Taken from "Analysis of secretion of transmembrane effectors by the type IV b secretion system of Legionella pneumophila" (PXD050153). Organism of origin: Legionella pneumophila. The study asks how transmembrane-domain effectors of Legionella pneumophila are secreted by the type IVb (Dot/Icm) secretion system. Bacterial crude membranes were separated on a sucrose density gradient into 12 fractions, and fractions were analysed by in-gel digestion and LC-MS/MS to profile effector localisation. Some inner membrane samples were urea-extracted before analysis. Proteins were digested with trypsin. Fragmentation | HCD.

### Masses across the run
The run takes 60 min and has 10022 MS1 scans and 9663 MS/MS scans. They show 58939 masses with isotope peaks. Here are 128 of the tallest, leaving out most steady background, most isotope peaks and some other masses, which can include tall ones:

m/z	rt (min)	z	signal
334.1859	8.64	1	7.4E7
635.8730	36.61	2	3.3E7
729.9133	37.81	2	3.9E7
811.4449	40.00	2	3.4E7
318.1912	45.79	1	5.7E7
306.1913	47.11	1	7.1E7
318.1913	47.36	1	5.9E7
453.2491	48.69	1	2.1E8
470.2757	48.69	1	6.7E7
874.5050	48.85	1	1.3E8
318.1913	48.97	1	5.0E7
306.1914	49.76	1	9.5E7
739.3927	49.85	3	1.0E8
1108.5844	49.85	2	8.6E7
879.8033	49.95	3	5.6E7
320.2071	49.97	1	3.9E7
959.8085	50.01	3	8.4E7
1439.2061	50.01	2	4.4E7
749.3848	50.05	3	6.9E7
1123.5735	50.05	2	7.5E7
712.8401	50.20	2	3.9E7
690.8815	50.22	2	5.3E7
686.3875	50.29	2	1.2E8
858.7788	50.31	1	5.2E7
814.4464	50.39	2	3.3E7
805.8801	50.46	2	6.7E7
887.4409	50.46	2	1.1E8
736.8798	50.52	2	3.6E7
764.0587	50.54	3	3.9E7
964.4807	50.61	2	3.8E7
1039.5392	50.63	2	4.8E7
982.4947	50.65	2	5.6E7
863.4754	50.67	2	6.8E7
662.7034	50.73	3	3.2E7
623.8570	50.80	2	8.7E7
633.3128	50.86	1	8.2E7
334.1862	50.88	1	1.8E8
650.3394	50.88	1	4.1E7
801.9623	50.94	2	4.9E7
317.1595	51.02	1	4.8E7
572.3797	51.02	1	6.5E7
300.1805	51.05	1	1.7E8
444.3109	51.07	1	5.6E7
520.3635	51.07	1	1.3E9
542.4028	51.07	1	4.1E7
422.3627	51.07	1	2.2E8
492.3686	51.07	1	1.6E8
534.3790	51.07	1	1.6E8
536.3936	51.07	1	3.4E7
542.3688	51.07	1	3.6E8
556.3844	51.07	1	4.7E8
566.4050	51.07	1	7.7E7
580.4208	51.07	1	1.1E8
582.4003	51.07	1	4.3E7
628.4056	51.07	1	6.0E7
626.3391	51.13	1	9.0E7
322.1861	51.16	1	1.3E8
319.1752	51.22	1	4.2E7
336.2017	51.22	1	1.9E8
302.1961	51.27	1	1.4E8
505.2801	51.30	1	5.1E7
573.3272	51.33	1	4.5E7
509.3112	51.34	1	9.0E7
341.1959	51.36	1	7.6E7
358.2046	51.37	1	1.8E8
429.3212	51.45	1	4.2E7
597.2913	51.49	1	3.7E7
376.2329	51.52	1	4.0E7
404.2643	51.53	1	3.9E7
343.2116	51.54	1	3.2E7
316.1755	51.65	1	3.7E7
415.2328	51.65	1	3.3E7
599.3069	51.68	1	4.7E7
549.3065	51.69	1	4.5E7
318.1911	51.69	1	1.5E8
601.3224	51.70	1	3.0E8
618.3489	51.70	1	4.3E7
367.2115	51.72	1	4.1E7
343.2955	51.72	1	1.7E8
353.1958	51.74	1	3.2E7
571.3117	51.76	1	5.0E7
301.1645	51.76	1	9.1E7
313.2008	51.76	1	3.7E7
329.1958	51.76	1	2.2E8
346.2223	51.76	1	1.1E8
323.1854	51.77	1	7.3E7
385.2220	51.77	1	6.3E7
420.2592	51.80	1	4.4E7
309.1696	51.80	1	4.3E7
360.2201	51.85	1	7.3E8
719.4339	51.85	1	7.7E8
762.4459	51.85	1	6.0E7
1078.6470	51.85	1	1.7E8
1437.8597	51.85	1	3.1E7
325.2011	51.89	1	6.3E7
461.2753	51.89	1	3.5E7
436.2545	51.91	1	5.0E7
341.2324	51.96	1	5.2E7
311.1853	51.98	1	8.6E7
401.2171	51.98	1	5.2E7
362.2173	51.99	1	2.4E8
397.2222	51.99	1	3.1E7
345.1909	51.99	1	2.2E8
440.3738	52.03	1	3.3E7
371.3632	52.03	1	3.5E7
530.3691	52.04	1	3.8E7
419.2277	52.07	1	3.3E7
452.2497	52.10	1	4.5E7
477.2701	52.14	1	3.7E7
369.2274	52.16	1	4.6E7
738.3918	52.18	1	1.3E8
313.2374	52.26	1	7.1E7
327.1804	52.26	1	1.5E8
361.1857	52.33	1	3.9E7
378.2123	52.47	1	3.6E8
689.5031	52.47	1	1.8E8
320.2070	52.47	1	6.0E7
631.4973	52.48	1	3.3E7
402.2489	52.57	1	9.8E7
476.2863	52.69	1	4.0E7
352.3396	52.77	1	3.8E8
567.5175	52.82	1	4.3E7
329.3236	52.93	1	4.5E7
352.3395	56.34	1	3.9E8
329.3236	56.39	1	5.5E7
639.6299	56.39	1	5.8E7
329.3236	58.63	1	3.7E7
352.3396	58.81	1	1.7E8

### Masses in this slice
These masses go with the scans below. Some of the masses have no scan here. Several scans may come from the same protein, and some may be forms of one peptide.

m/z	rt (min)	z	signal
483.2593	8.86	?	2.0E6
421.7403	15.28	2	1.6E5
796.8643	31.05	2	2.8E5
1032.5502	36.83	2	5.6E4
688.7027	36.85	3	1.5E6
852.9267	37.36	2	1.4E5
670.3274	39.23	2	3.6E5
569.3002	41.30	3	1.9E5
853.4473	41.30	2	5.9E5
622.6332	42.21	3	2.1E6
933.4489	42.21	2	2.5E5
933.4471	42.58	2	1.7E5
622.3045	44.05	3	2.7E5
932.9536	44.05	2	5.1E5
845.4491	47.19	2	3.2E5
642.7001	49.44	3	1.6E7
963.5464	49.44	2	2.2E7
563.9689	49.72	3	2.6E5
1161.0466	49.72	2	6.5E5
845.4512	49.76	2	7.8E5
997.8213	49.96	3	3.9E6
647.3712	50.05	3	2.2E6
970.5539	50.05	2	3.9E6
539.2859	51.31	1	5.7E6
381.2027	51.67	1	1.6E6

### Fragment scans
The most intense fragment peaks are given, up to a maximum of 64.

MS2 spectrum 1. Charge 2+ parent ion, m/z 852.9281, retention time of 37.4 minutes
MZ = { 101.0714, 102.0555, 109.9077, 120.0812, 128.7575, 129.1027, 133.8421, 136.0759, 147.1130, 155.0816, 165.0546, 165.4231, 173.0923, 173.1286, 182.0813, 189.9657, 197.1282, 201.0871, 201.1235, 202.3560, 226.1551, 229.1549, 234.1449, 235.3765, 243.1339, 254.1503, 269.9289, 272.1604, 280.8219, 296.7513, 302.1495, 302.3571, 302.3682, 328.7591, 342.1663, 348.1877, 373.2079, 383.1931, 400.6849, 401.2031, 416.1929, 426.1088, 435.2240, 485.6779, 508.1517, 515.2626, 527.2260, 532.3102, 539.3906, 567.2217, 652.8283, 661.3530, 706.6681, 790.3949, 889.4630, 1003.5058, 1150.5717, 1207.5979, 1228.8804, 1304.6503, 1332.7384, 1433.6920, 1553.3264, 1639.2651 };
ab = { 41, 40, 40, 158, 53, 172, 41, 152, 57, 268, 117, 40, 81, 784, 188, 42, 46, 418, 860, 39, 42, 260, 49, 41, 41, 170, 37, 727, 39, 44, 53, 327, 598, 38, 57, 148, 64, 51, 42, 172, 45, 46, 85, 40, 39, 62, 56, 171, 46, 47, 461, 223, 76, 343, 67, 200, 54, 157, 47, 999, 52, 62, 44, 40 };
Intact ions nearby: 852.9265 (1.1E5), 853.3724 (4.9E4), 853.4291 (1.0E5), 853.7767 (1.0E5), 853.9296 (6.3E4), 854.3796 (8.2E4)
Rank 1: SIAEPGFNVQ(deam)EALNSK
Estimated probability: 99%
Other candidates: none
Source protein: NADH-quinone oxidoreductase (JBJ86_04390, A0AAN5PEI8)
Annotated peaks: {"102.0555": "immonium E", "120.0812": "immonium F", "129.1027": "y(1)-H2O", "147.1130": "y(1)", "155.0816": "PG internal", "173.0923": "AE-CO internal", "173.1286": "a(2)", "201.0871": "AE internal", "201.1235": "b(2)", "234.1449": "y(2)", "254.1503": "b(3)-H2O", "272.1604": "b(3)", "302.1495": "PGF internal", "348.1877": "y(3)", "373.2079": "a(4)", "383.1931": "b(4)-H2O", "401.2031": "b(4)", "416.1929": "PGFN internal", "515.2626": "PGFNV internal", "532.3102": "y(5)", "652.8283": "y(12)²⁺", "661.3530": "y(6)", "790.3949": "y(7)", "889.4630": "y(8)", "1003.5058": "y(9)", "1150.5717": "y(10)", "1207.5979": "y(11)", "1304.6503": "y(12)", "1433.6920": "y(13)"}

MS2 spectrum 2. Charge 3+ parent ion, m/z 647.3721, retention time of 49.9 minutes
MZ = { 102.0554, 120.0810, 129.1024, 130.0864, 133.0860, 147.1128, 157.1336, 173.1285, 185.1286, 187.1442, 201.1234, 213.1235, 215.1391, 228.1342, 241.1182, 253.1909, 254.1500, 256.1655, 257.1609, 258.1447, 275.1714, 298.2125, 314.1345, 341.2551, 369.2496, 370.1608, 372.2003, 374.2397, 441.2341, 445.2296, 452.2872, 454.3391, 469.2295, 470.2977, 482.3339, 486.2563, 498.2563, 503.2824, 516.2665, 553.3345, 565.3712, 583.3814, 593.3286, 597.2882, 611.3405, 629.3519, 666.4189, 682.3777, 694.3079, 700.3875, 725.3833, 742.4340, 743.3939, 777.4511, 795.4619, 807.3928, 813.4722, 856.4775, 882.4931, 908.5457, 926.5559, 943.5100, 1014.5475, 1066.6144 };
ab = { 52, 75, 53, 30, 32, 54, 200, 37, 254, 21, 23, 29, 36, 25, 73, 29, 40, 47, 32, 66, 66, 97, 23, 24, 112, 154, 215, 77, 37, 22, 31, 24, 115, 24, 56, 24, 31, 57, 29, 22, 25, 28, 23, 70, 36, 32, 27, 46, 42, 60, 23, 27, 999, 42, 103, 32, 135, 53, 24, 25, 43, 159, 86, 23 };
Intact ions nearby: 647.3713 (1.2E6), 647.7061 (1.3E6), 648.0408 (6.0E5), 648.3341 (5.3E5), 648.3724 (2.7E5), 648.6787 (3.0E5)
Rank 1: LALALTTELASLPE(me)EVQK
Estimated probability: 85%
Other candidates: none
Source protein: NADH-quinone oxidoreductase (JBJ86_04390, A0AAN5PEI8)
Annotated peaks: {"102.0554": "immonium E", "129.1024": "y(1)-H2O", "130.0864": "y(1)-NH3", "147.1128": "y(1)", "157.1336": "a(2)", "173.1285": "SL-CO internal", "185.1286": "b(2)", "187.1442": "LT-CO internal", "201.1234": "SL internal", "213.1235": "PE(me)-CO internal", "215.1391": "LT internal", "228.1342": "VQ internal", "241.1182": "PE(me) internal", "256.1655": "ALA internal", "257.1609": "y(2)-H2O", "258.1447": "y(2)-NH3", "275.1714": "y(2)", "298.2125": "b(3)", "341.2551": "a(4)", "369.2496": "b(4)", "370.1608": "PE(me)E internal", "372.2003": "y(6)²⁺", "374.2397": "y(3)", "441.2341": "SLPE(me) internal", "445.2296": "LTTE internal", "454.3391": "a(5)", "469.2295": "PE(me)EV internal", "482.3339": "b(5)", "486.2563": "y(4)-NH3", "503.2824": "y(4)", "565.3712": "b(6)-H2O", "583.3814": "b(6)", "597.2882": "PE(me)EVQ internal", "666.4189": "b(7)-H2O", "725.3833": "y(6)-H2O", "743.3939": "y(6)", "795.4619": "b(8)-H2O", "813.4722": "b(8)", "856.4775": "y(7)", "908.5457": "b(9)-H2O", "926.5559": "b(9)", "943.5100": "y(8)", "1014.5475": "y(9)", "1066.6144": "b(11)-H2O"}

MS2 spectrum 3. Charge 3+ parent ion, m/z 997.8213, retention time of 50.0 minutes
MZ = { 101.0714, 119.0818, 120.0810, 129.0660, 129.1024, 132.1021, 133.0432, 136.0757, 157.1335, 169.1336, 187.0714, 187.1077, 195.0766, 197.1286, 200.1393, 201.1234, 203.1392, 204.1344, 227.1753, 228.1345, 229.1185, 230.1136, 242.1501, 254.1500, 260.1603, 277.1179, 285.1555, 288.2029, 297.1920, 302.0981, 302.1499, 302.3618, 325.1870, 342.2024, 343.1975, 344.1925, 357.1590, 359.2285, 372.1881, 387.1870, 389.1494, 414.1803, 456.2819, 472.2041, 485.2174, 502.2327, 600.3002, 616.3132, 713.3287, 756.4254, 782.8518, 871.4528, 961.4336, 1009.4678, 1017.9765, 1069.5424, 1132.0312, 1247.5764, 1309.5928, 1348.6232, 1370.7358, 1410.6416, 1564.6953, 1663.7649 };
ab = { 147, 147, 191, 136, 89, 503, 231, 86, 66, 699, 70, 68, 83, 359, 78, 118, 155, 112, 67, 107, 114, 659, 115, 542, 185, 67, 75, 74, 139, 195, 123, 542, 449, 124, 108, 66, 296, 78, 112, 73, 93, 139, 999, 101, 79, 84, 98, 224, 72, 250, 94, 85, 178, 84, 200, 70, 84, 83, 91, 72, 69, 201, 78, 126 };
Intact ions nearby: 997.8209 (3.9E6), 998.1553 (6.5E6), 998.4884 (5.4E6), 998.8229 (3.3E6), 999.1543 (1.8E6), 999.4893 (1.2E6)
Rank 1: TQIGTYVEHSMTSEVSGNIIDLC(cam)PVGAL
Estimated probability: 99%
Other candidates: none
Source protein: NADH-quinone oxidoreductase (JBJ86_04390, A0AAN5PEI8)
Annotated peaks: {"101.0714": "immonium Q", "132.1021": "y(1)", "133.0432": "immonium C(cam)", "136.0757": "immonium Y", "203.1392": "y(2)", "228.1345": "VGA internal", "230.1136": "b(2)", "242.1501": "y(3)-H2O", "254.1500": "PVG internal", "260.1603": "y(3)", "285.1555": "GNI internal", "325.1870": "b(3)-H2O", "342.2024": "IID internal", "343.1975": "b(3)", "357.1590": "C(cam)PV internal", "359.2285": "y(4)", "372.1881": "SGNI internal", "389.1494": "DLC(cam) internal", "414.1803": "C(cam)PVG internal", "456.2819": "y(5)", "502.2327": "IDLC(cam) internal", "616.3132": "y(6)", "782.8518": "b(14)²⁺", "961.4336": "b(18)²⁺", "1009.4678": "b(19)-NH3²⁺", "1017.9765": "b(19)²⁺", "1132.0312": "b(21)²⁺", "1247.5764": "b(11)", "1348.6232": "b(12)", "1564.6953": "b(14)", "1663.7649": "b(15)"}

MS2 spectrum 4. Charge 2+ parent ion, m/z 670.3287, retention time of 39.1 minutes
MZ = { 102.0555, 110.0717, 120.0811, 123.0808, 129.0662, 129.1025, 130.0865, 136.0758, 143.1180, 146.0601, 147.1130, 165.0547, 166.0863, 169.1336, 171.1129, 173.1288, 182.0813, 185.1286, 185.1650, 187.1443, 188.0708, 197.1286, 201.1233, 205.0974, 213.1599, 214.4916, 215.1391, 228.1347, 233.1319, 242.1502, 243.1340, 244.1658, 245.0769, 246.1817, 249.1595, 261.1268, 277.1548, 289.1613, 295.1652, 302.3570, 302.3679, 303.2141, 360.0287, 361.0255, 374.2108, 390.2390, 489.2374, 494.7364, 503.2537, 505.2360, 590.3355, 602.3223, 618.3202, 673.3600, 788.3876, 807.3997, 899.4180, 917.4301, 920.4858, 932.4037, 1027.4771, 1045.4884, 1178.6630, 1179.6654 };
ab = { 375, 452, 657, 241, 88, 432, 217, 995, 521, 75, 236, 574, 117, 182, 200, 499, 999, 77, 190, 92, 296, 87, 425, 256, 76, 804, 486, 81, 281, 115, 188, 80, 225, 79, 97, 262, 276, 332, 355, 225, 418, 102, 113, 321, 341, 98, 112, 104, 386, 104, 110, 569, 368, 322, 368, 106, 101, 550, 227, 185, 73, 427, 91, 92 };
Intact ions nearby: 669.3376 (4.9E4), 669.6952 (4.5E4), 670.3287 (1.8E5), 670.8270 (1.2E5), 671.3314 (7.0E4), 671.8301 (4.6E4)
Rank 1: M(ox)IIEVADEAGIY
Estimated probability: 99%
Other candidates: none
Source protein: NADH-quinone oxidoreductase (JBJ86_04390, A0AAN5PEI8)
Annotated peaks: {"102.0555": "immonium E", "136.0758": "immonium Y", "182.0813": "y(1)", "197.1286": "b(2)-CH4SO", "233.1319": "a(2)", "242.1502": "AGI internal", "261.1268": "b(2)", "277.1548": "y(2)-H2O", "295.1652": "y(2)", "374.2108": "b(3)", "503.2537": "b(4)", "602.3223": "b(5)", "673.3600": "b(6)", "788.3876": "b(7)", "899.4180": "b(8)-H2O", "917.4301": "b(8)", "1027.4771": "b(10)-H2O", "1045.4884": "b(10)"}

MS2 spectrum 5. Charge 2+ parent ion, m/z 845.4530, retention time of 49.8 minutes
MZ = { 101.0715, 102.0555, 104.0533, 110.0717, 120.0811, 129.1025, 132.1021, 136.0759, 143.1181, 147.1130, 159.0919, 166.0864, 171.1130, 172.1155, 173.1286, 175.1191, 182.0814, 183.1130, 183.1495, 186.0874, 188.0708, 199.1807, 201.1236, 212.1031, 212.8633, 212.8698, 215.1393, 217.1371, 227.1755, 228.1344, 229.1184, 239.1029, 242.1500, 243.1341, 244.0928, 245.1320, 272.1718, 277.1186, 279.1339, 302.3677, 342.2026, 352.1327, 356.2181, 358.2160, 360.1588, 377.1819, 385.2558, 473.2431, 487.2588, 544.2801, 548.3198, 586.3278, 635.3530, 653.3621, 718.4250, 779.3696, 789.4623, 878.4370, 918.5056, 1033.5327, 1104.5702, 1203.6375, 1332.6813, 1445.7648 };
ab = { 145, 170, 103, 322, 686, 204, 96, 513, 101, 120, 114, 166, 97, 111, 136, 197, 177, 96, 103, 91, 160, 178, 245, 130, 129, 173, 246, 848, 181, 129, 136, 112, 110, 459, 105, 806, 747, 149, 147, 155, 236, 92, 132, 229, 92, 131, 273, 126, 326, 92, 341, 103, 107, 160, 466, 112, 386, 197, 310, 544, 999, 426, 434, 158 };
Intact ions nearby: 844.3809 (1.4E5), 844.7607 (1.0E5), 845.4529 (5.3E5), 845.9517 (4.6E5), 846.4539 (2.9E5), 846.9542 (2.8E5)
Rank 1: MIIEVADEAGIYIPR
Estimated probability: 99%
Other candidates: none
Source protein: NADH-quinone oxidoreductase (JBJ86_04390, A0AAN5PEI8)
Annotated peaks: {"102.0555": "immonium E", "104.0533": "immonium M", "136.0759": "immonium Y", "143.1181": "VA-CO internal", "171.1130": "VA internal", "175.1191": "y(1)", "199.1807": "II-CO internal", "201.1236": "EV-CO internal", "215.1393": "IE-CO internal", "217.1371": "a(2)", "227.1755": "II internal", "229.1184": "EV internal", "242.1500": "AGI internal", "243.1341": "IE internal", "245.1320": "b(2)", "272.1718": "y(2)", "342.2026": "IEV internal", "356.2181": "IIE internal", "358.2160": "b(3)", "385.2558": "y(3)", "487.2588": "b(4)", "544.2801": "y(10)-NH3²⁺", "548.3198": "y(4)", "586.3278": "b(5)", "718.4250": "y(6)", "789.4623": "y(7)", "918.5056": "y(8)", "1033.5327": "y(9)", "1104.5702": "y(10)", "1203.6375": "y(11)", "1332.6813": "y(12)", "1445.7648": "y(13)"}

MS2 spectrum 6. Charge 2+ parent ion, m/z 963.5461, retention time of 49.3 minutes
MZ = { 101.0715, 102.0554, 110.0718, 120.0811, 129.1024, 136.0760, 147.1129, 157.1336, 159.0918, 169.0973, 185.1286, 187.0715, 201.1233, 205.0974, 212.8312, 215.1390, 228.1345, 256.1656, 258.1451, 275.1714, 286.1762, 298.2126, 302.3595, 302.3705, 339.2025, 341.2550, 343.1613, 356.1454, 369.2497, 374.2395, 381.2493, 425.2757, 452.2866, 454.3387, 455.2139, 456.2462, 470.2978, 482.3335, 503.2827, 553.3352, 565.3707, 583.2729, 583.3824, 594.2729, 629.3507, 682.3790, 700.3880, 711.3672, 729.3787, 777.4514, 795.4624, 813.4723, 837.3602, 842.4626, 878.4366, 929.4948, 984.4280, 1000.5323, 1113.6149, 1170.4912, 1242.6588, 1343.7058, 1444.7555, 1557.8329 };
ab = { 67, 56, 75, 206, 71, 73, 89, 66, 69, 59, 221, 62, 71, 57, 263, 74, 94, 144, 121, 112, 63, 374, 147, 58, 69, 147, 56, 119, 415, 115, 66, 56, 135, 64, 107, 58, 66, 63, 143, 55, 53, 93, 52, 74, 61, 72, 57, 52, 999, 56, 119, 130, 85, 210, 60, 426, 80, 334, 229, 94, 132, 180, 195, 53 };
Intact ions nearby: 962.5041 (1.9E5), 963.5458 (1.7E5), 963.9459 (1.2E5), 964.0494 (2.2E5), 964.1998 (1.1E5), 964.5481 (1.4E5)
Relative to scan 2, the neutral mass is about 14.02 Da lighter. Recurring here: scan 2's b(4), b(5), b(6), b(8), y(1), y(2), y(3) and y(4). Moved by the same mass: scan 2's y(6) to 729.3787, y(7) to 842.4626, y(8) to 929.4948, y(9) to 1000.5323.
Rank 1: LALALTTELASLPEEVQK
Estimated probability: 99%
Other candidates: none
Source protein: NADH-quinone oxidoreductase (JBJ86_04390, A0AAN5PEI8)
Annotated peaks: {"101.0715": "immonium Q", "102.0554": "immonium E", "129.1024": "y(1)-H2O", "147.1129": "y(1)", "157.1336": "a(2)", "185.1286": "b(2)", "201.1233": "SL internal", "215.1390": "LT internal", "228.1345": "VQ internal", "256.1656": "ALA internal", "258.1451": "y(2)-NH3", "275.1714": "y(2)", "286.1762": "ALT internal", "298.2126": "b(3)", "341.2550": "a(4)", "356.1454": "PEE internal", "369.2497": "b(4)", "374.2395": "y(3)", "454.3387": "a(5)", "455.2139": "PEEV internal", "482.3335": "b(5)", "503.2827": "y(4)", "565.3707": "b(6)-H2O", "583.2729": "PEEVQ internal", "583.3824": "b(6)", "711.3672": "y(6)-H2O", "729.3787": "y(6)", "795.4624": "b(8)-H2O", "813.4723": "b(8)", "842.4626": "y(7)", "929.4948": "y(8)", "1000.5323": "y(9)", "1113.6149": "y(10)", "1242.6588": "y(11)", "1343.7058": "y(12)", "1444.7555": "y(13)", "1557.8329": "y(14)"}

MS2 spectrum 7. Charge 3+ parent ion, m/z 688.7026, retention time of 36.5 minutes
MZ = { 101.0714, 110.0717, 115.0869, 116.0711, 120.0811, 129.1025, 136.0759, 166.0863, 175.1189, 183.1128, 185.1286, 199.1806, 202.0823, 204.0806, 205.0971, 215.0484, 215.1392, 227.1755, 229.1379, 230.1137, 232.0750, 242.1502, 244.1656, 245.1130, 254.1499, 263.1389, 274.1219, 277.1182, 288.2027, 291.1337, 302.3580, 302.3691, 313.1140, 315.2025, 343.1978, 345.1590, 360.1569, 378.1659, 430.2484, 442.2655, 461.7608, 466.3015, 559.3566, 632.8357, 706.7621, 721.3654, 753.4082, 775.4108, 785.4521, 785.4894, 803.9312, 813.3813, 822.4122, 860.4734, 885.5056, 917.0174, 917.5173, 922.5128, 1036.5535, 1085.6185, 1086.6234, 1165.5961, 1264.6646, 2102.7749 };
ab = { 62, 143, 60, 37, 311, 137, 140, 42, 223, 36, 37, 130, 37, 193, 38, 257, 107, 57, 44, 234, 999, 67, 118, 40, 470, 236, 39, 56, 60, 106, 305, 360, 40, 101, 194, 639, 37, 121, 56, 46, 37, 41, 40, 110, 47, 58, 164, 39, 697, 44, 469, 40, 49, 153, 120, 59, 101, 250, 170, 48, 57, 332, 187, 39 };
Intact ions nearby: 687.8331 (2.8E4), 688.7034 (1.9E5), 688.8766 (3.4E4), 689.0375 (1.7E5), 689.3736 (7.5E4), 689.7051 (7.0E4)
Rank 1: AC(cam)LITGAIVENHPEASLLR
Estimated probability: 99%
Other candidates: none
Source protein: NADH-quinone oxidoreductase (JBJ86_04390, A0AAN5PEI8)
Annotated peaks: {"110.0717": "immonium H", "175.1189": "y(1)", "185.1286": "AI internal", "199.1806": "LI-CO internal", "204.0806": "a(2)", "215.1392": "IT internal", "227.1755": "LI internal", "230.1137": "TGA internal", "232.0750": "b(2)", "242.1502": "GAI internal", "274.1219": "C(cam)L internal", "288.2027": "y(2)", "343.1978": "ITGA internal", "345.1590": "b(3)", "461.7608": "y(8)²⁺", "559.3566": "y(5)", "632.8357": "y(11)²⁺", "753.4082": "y(14)²⁺", "785.4521": "y(7)", "803.9312": "y(15)²⁺", "860.4734": "y(16)²⁺", "917.0174": "y(17)²⁺", "917.5173": "y(17)²⁺ isotope", "922.5128": "y(8)", "1036.5535": "y(9)", "1165.5961": "y(10)", "1264.6646": "y(11)"}

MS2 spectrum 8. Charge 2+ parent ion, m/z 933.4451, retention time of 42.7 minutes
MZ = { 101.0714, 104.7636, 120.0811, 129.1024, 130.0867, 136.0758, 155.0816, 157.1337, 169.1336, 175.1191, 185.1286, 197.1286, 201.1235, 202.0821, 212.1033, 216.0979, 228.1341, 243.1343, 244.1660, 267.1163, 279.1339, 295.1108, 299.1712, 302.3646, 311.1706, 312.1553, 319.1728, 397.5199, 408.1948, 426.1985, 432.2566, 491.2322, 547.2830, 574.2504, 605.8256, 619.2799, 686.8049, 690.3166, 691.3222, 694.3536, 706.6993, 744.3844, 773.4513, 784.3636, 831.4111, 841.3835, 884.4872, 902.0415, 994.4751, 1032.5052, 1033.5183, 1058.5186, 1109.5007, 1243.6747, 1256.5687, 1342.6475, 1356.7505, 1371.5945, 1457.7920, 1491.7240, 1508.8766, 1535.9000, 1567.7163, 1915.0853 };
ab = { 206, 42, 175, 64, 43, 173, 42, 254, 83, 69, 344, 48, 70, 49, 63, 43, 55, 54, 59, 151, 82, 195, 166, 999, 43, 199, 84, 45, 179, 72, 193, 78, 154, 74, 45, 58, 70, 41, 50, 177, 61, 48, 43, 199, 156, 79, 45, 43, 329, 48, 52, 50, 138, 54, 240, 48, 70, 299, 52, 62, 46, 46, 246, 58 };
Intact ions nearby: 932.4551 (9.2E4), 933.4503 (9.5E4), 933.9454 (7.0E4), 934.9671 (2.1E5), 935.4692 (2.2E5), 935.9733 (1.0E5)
Rank 1: ALNPVDFDYHFDLSGR
Estimated probability: 99%
Other candidates: none
Source protein: NADH-quinone oxidoreductase (JBJ86_04390, A0AAN5PEI8)
Annotated peaks: {"120.0811": "immonium F", "136.0758": "immonium Y", "157.1337": "a(2)", "169.1336": "PV-CO internal", "175.1191": "y(1)", "185.1286": "b(2)", "197.1286": "PV internal", "201.1235": "LS internal", "212.1033": "NP internal", "228.1341": "LN internal", "299.1712": "b(3)", "311.1706": "NPV internal", "312.1553": "PVD internal", "319.1728": "y(3)", "426.1985": "NPVD internal", "432.2566": "y(4)", "547.2830": "y(5)", "574.2504": "PVDFD internal", "694.3536": "y(6)", "784.3636": "y(13)²⁺", "831.4111": "y(7)", "841.3835": "y(14)²⁺", "994.4751": "y(8)", "1109.5007": "y(9)", "1256.5687": "y(10)", "1371.5945": "y(11)", "1567.7163": "y(13)"}

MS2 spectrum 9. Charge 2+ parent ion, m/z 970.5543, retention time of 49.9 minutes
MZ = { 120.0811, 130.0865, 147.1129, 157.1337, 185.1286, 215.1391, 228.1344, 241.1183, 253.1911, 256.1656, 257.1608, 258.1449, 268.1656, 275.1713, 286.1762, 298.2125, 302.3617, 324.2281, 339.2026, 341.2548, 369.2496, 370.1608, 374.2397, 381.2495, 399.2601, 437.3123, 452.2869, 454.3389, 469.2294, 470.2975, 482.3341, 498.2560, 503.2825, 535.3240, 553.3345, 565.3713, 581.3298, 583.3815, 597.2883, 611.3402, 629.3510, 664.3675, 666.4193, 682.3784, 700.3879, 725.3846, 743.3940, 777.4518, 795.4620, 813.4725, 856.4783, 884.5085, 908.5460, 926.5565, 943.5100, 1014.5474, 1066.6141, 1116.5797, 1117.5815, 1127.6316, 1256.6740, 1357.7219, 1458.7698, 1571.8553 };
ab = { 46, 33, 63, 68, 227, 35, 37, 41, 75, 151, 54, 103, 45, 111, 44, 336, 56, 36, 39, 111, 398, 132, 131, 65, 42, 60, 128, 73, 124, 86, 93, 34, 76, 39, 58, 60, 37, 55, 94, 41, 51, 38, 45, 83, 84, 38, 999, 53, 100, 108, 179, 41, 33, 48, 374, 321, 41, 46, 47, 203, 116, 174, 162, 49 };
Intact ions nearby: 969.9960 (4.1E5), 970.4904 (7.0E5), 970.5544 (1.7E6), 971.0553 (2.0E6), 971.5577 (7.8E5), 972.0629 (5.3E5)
The same neutral mass as scan 2, in a different charge state and at about the same time. The peaks in common include scan 2's y(1), y(2), y(3), y(4), y(6), y(7), y(8) and y(9).
Rank 1: LALALTTELASLPE(me)EVQK
Estimated probability: 85%
Other candidates: none
Source protein: NADH-quinone oxidoreductase (JBJ86_04390, A0AAN5PEI8)
Annotated peaks: {"130.0865": "y(1)-NH3", "147.1129": "y(1)", "157.1337": "a(2)", "185.1286": "b(2)", "215.1391": "LT internal", "228.1344": "VQ internal", "241.1183": "PE(me) internal", "256.1656": "ALA internal", "257.1608": "y(2)-H2O", "258.1449": "y(2)-NH3", "268.1656": "ALT-H2O internal", "275.1713": "y(2)", "286.1762": "ALT internal", "298.2125": "b(3)", "341.2548": "a(4)", "369.2496": "b(4)", "370.1608": "PE(me)E internal", "374.2397": "y(3)", "399.2601": "LALT internal", "454.3389": "a(5)", "469.2294": "PE(me)EV internal", "482.3341": "b(5)", "503.2825": "y(4)", "565.3713": "b(6)-H2O", "583.3815": "b(6)", "597.2883": "PE(me)EVQ internal", "666.4193": "b(7)-H2O", "725.3846": "y(6)-H2O", "743.3940": "y(6)", "795.4620": "b(8)-H2O", "813.4725": "b(8)", "856.4783": "y(7)", "908.5460": "b(9)-H2O", "926.5565": "b(9)", "943.5100": "y(8)", "1014.5474": "y(9)", "1066.6141": "b(11)-H2O", "1127.6316": "y(10)", "1256.6740": "y(11)", "1357.7219": "y(12)", "1458.7698": "y(13)", "1571.8553": "y(14)"}

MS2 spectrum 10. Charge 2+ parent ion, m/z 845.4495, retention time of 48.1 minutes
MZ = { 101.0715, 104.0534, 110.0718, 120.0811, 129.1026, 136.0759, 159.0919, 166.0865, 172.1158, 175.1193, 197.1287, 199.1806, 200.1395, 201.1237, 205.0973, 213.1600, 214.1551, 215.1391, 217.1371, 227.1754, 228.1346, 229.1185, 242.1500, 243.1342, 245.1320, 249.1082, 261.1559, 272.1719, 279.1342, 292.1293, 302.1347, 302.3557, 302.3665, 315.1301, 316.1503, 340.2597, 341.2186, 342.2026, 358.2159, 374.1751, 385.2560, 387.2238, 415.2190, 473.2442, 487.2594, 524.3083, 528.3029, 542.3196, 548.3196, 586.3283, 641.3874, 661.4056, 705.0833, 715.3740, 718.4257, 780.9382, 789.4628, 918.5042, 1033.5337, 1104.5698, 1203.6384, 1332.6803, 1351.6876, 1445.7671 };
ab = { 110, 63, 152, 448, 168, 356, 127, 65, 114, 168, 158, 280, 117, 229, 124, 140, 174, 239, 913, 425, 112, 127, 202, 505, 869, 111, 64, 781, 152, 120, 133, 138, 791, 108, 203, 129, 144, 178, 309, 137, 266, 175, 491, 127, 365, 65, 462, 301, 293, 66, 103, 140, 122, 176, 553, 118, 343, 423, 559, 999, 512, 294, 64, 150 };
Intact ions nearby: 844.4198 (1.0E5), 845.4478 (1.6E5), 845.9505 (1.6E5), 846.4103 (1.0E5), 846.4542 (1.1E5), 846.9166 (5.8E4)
Same precursor as scan 5, but 2 min earlier. Shared peaks include scan 5's y(6), y(7), y(8), y(9), y(10), y(11), y(12) and y(13).
Rank 1: MIIEVADEAGIYIPR
Estimated probability: 99%
Other candidates: none
Source protein: NADH-quinone oxidoreductase (JBJ86_04390, A0AAN5PEI8)
Annotated peaks: {"104.0534": "immonium M", "136.0759": "immonium Y", "175.1193": "y(1)", "199.1806": "II-CO internal", "201.1237": "EV-CO internal", "215.1391": "IE-CO internal", "217.1371": "a(2)", "227.1754": "II internal", "229.1185": "EV internal", "242.1500": "AGI internal", "243.1342": "IE internal", "245.1320": "b(2)", "272.1719": "y(2)", "342.2026": "IEV internal", "358.2159": "b(3)", "385.2560": "y(3)", "487.2594": "b(4)", "548.3196": "y(4)", "586.3283": "b(5)", "661.4056": "y(5)", "718.4257": "y(6)", "789.4628": "y(7)", "918.5042": "y(8)", "1033.5337": "y(9)", "1104.5698": "y(10)", "1203.6384": "y(11)", "1332.6803": "y(12)", "1445.7671": "y(13)"}

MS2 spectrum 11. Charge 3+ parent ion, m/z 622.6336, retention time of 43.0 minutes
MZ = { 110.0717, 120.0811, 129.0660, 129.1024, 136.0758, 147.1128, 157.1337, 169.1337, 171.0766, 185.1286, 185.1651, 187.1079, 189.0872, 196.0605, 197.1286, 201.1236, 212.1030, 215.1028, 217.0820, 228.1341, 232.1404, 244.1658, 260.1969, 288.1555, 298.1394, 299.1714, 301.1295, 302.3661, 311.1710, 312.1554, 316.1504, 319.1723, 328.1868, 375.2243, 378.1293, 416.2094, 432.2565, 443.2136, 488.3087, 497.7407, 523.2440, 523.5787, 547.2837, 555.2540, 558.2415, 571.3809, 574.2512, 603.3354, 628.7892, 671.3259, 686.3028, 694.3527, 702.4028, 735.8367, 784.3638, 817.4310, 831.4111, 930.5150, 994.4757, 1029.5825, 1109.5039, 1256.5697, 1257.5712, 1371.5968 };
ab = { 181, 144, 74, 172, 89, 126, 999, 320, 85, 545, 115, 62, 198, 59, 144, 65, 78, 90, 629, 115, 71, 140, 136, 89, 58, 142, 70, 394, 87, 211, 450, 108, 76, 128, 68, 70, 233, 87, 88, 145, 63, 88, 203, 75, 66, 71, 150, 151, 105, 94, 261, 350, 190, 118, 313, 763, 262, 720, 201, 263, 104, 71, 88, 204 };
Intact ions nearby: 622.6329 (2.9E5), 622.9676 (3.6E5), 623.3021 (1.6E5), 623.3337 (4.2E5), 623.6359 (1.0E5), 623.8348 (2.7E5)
The same neutral mass as scan 8, in a different charge state and at about the same time. Recurring here: that scan's y(5), y(6), y(7), y(8), y(9), y(10), y(11) and y(13)²⁺.
Rank 1: ALNPVDFDYHFDLSGR
Estimated probability: 99%
Other candidates: none
Source protein: NADH-quinone oxidoreductase (JBJ86_04390, A0AAN5PEI8)
Annotated peaks: {"110.0717": "immonium H", "120.0811": "immonium F", "136.0758": "immonium Y", "157.1337": "a(2)", "169.1337": "PV-CO internal", "185.1286": "b(2)", "187.1079": "VD-CO internal", "197.1286": "PV internal", "201.1236": "LS internal", "212.1030": "NP internal", "215.1028": "VD internal", "228.1341": "LN internal", "232.1404": "y(2)", "298.1394": "DLS-H2O internal", "299.1714": "b(3)", "301.1295": "YH internal", "311.1710": "NPV internal", "312.1554": "PVD internal", "316.1504": "DLS internal", "319.1723": "y(3)", "378.1293": "DFD internal", "416.2094": "y(7)²⁺", "432.2565": "y(4)", "497.7407": "y(8)²⁺", "523.2440": "y(13)³⁺", "523.5787": "y(13)³⁺ isotope", "547.2837": "y(5)", "555.2540": "y(9)²⁺", "574.2512": "PVDFD internal", "628.7892": "y(10)²⁺", "686.3028": "y(11)²⁺", "694.3527": "y(6)", "735.8367": "y(12)²⁺", "784.3638": "y(13)²⁺", "831.4111": "y(7)", "994.4757": "y(8)", "1109.5039": "y(9)", "1256.5697": "y(10)", "1257.5712": "y(10) isotope", "1371.5968": "y(11)"}

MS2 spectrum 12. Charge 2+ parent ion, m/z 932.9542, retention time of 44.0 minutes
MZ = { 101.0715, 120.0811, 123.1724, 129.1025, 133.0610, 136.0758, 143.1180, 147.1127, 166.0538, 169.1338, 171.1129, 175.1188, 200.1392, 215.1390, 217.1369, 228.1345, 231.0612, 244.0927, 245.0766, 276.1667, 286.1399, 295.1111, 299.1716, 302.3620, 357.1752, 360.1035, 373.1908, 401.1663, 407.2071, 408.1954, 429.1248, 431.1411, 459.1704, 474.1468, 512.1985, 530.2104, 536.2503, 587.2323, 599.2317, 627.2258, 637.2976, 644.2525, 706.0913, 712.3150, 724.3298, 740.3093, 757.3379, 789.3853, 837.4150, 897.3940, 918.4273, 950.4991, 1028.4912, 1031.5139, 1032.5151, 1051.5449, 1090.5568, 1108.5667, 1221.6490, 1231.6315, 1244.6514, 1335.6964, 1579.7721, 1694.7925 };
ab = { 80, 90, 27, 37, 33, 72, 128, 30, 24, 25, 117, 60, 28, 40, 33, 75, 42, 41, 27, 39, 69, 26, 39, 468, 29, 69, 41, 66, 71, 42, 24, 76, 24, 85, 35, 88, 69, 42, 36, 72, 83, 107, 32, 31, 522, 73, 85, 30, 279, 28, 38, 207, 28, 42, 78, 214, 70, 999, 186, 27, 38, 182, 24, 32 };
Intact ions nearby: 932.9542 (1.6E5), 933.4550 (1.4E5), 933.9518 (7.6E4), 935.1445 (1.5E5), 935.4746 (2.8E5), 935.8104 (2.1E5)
Rank 1: AVDDENLGTLISTEMTR
Estimated probability: 99%
Other candidates: none
Source protein: NADH-quinone oxidoreductase (JBJ86_04390, A0AAN5PEI8)
Annotated peaks: {"143.1180": "a(2)", "171.1129": "b(2)", "175.1188": "y(1)", "200.1392": "NL-CO internal", "215.1390": "TL internal", "228.1345": "NL internal", "231.0612": "DD internal", "244.0927": "EN internal", "245.0766": "DE internal", "276.1667": "y(2)", "286.1399": "b(3)", "357.1752": "ENL internal", "360.1035": "DDE internal", "401.1663": "b(4)", "407.2071": "y(3)", "459.1704": "VDDE internal", "474.1468": "DDEN internal", "512.1985": "b(5)-H2O", "530.2104": "b(5)", "536.2503": "y(4)", "627.2258": "b(6)-NH3", "637.2976": "y(5)", "644.2525": "b(6)", "724.3298": "y(6)", "740.3093": "b(7)-NH3", "757.3379": "b(7)", "837.4150": "y(7)", "897.3940": "b(9)-H2O", "950.4991": "y(8)", "1028.4912": "b(10)", "1051.5449": "y(9)", "1090.5568": "y(10)-H2O", "1108.5667": "y(10)", "1221.6490": "y(11)", "1335.6964": "y(12)", "1579.7721": "y(14)", "1694.7925": "y(15)"}

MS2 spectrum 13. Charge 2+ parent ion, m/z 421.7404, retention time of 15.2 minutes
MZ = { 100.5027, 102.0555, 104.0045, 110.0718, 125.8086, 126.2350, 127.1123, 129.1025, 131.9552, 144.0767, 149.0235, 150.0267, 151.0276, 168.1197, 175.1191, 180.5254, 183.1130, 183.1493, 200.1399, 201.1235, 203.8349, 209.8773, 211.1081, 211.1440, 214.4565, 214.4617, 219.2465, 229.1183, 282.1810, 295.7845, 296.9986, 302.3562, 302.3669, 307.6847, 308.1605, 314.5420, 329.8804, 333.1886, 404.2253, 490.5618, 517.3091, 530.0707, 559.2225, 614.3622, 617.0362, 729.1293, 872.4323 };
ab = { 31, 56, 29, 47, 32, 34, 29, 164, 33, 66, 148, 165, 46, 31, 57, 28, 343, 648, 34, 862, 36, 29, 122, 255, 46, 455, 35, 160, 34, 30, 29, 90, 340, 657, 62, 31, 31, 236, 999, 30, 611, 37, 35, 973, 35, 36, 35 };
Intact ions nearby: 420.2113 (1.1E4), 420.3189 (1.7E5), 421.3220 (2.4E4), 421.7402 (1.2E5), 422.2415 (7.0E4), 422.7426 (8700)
Rank 1: EVPLAGTR
Estimated probability: 99%
Other candidates: none
Source protein: NADH-quinone oxidoreductase (JBJ86_04390, A0AAN5PEI8)
Annotated peaks: {"102.0555": "a(1)", "175.1191": "y(1)", "183.1493": "PL-CO internal", "201.1235": "a(2)", "211.1081": "b(2)-H2O", "211.1440": "PL internal", "229.1183": "b(2)", "282.1810": "PLA internal", "307.6847": "y(6)²⁺", "308.1605": "b(3)-H2O", "333.1886": "y(3)", "404.2253": "y(4)", "517.3091": "y(5)", "614.3622": "y(6)"}

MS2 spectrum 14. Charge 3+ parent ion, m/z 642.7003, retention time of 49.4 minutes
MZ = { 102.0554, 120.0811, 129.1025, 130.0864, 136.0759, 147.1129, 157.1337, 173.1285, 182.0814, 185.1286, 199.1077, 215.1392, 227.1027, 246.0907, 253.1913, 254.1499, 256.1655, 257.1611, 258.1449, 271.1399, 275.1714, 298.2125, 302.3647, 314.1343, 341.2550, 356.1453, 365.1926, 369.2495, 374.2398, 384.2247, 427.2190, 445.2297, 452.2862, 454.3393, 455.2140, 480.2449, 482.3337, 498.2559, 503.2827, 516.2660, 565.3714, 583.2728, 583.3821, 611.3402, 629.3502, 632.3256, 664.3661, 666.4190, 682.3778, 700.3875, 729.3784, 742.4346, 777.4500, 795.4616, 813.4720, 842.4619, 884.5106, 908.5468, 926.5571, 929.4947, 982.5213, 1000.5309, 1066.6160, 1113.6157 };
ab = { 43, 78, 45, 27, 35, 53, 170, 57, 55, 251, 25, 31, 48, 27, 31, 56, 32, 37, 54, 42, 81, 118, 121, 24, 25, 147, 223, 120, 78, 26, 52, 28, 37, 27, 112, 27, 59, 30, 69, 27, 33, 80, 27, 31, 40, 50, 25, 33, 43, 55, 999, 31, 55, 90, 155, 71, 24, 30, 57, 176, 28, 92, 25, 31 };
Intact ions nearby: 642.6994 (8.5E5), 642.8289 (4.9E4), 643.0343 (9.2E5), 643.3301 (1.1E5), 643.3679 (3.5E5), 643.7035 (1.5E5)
Same neutral mass as scan 6, at another charge and at about the same time. Shared peaks include that scan's y(2), y(3), y(4), y(6), y(7), y(8), y(9) and y(10).
Rank 1: LALALTTELASLPEEVQK
Estimated probability: 99%
Other candidates: none
Source protein: NADH-quinone oxidoreductase (JBJ86_04390, A0AAN5PEI8)
Annotated peaks: {"102.0554": "immonium E", "129.1025": "y(1)-H2O", "130.0864": "y(1)-NH3", "147.1129": "y(1)", "157.1337": "a(2)", "185.1286": "b(2)", "199.1077": "PE-CO internal", "215.1392": "LT internal", "227.1027": "PE internal", "256.1655": "ALA internal", "257.1611": "y(2)-H2O", "258.1449": "y(2)-NH3", "275.1714": "y(2)", "298.2125": "b(3)", "341.2550": "a(4)", "356.1453": "PEE internal", "365.1926": "y(6)²⁺", "369.2495": "b(4)", "374.2398": "y(3)", "427.2190": "SLPE internal", "445.2297": "LTTE internal", "454.3393": "a(5)", "455.2140": "PEEV internal", "482.3337": "b(5)", "503.2827": "y(4)", "565.3714": "b(6)-H2O", "583.2728": "PEEVQ internal", "583.3821": "b(6)", "632.3256": "y(5)", "666.4190": "b(7)-H2O", "729.3784": "y(6)", "795.4616": "b(8)-H2O", "813.4720": "b(8)", "842.4619": "y(7)", "908.5468": "b(9)-H2O", "926.5571": "b(9)", "929.4947": "y(8)", "982.5213": "y(9)-H2O", "1000.5309": "y(9)", "1066.6160": "b(11)-H2O", "1113.6157": "y(10)"}

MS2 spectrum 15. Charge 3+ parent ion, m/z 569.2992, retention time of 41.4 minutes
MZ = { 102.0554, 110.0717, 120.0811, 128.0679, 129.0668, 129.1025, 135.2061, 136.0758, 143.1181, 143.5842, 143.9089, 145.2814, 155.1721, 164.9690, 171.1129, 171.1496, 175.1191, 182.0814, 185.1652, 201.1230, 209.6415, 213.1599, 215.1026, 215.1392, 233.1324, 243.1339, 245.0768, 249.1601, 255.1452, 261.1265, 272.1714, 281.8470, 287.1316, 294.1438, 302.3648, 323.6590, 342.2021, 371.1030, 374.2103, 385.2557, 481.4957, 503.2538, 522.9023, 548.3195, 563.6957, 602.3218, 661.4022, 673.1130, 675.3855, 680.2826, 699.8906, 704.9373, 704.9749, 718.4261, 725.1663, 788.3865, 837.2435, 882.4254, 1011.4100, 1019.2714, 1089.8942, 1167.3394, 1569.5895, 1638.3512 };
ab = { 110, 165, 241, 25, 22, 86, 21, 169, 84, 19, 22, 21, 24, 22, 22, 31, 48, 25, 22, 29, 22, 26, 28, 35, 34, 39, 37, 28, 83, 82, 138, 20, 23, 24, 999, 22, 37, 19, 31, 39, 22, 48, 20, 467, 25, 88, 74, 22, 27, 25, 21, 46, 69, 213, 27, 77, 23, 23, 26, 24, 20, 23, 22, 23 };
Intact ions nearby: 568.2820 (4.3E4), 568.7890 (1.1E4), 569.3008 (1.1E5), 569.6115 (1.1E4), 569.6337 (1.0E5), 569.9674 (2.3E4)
Relative to scan 5, the neutral mass is about 15.98 Da heavier. The peaks in common include that scan's y(1), y(2), y(3), y(4) and y(6). Moved by the same mass: that scan's b(3) to 374.2103, b(4) to 503.2538, b(5) to 602.3218.
Rank 1: M(ox)IIEVADEAGIYIPR
Estimated probability: 99%
Other candidates: none
Source protein: NADH-quinone oxidoreductase (JBJ86_04390, A0AAN5PEI8)
Annotated peaks: {"102.0554": "immonium E", "136.0758": "immonium Y", "175.1191": "y(1)", "233.1324": "a(2)", "255.1452": "y(2)-NH3", "261.1265": "b(2)", "272.1714": "y(2)", "342.2021": "IEV internal", "374.2103": "b(3)", "385.2557": "y(3)", "503.2538": "b(4)", "548.3195": "y(4)", "602.3218": "b(5)", "661.4022": "y(5)", "718.4261": "y(6)", "788.3865": "b(7)"}

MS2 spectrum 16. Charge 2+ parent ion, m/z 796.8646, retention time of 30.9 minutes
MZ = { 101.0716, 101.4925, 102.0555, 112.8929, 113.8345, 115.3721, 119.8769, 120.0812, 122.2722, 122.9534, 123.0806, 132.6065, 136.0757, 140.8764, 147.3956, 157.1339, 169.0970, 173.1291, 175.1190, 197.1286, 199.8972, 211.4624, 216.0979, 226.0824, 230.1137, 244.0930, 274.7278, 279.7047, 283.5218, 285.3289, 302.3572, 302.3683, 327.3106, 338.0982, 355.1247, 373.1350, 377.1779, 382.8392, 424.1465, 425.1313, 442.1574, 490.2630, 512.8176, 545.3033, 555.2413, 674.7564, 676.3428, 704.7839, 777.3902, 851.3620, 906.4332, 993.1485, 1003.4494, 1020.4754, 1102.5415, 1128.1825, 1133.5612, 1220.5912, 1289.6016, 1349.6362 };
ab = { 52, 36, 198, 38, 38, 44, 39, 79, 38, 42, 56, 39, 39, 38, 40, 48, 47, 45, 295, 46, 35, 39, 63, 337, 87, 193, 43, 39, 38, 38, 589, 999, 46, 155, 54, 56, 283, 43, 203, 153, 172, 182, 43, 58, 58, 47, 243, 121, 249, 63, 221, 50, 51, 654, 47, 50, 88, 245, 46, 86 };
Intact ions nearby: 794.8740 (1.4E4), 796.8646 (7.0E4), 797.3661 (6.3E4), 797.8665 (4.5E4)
Rank 1: ENESINETWLSDR
Estimated probability: 99%
Other candidates: none
Source protein: NADH-quinone oxidoreductase (JBJ86_04390, A0AAN5PEI8)
Annotated peaks: {"102.0555": "a(1)", "175.1190": "y(1)", "216.0979": "a(2)", "226.0824": "b(2)-H2O", "244.0930": "b(2)", "355.1247": "b(3)-H2O", "373.1350": "b(3)", "377.1779": "y(3)", "442.1574": "b(4)-H2O", "490.2630": "y(4)", "555.2413": "b(5)-H2O", "676.3428": "y(5)", "777.3902": "y(6)", "906.4332": "y(7)", "1003.4494": "y(8)-NH3", "1020.4754": "y(8)", "1133.5612": "y(9)", "1220.5912": "y(10)", "1349.6362": "y(11)"}

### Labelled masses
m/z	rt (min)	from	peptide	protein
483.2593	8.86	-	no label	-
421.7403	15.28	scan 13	EVPLAGTR	NADH-quinone oxidoreductase (A0AAN5PEI8)
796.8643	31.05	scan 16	ENESINETWLSDR	NADH-quinone oxidoreductase (A0AAN5PEI8)
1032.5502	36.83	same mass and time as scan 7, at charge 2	AC(cam)LITGAIVENHPEASLLR	NADH-quinone oxidoreductase (A0AAN5PEI8)
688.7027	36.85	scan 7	AC(cam)LITGAIVENHPEASLLR	NADH-quinone oxidoreductase (A0AAN5PEI8)
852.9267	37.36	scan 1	SIAEPGFNVQ(deam)EALNSK	NADH-quinone oxidoreductase (A0AAN5PEI8)
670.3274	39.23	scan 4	M(ox)IIEVADEAGIY	NADH-quinone oxidoreductase (A0AAN5PEI8)
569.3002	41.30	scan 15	M(ox)IIEVADEAGIYIPR	NADH-quinone oxidoreductase (A0AAN5PEI8)
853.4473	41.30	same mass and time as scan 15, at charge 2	M(ox)IIEVADEAGIYIPR	NADH-quinone oxidoreductase (A0AAN5PEI8)
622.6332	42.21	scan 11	ALNPVDFDYHFDLSGR	NADH-quinone oxidoreductase (A0AAN5PEI8)
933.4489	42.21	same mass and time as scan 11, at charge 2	ALNPVDFDYHFDLSGR	NADH-quinone oxidoreductase (A0AAN5PEI8)
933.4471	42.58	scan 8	ALNPVDFDYHFDLSGR	NADH-quinone oxidoreductase (A0AAN5PEI8)
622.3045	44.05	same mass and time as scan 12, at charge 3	AVDDENLGTLISTEMTR	NADH-quinone oxidoreductase (A0AAN5PEI8)
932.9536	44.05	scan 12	AVDDENLGTLISTEMTR	NADH-quinone oxidoreductase (A0AAN5PEI8)
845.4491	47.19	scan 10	MIIEVADEAGIYIPR	NADH-quinone oxidoreductase (A0AAN5PEI8)
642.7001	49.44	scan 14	LALALTTELASLPEEVQK	NADH-quinone oxidoreductase (A0AAN5PEI8)
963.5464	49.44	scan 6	LALALTTELASLPEEVQK	NADH-quinone oxidoreductase (A0AAN5PEI8)
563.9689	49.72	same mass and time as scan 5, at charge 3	MIIEVADEAGIYIPR	NADH-quinone oxidoreductase (A0AAN5PEI8)
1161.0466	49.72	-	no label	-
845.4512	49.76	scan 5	MIIEVADEAGIYIPR	NADH-quinone oxidoreductase (A0AAN5PEI8)
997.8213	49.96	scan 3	TQIGTYVEHSMTSEVSGNIIDLC(cam)PVGAL	NADH-quinone oxidoreductase (A0AAN5PEI8)
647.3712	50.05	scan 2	LALALTTELASLPE(me)EVQK	NADH-quinone oxidoreductase (A0AAN5PEI8)
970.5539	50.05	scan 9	LALALTTELASLPE(me)EVQK	NADH-quinone oxidoreductase (A0AAN5PEI8)
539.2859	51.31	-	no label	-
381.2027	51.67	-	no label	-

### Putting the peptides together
- Scans 1, 2, 3, 4, 5, 6, 7, 8, 9, 10, 11, 12, 13, 14, 15 and 16: 10 peptides of NADH-quinone oxidoreductase (JBJ86_04390, A0AAN5PEI8). These scans cover residues 18-32, 129-145, 174-201, 247-259, 384-391, 404-419, 434-451, 474-492 and 533-548 of its 783 residues.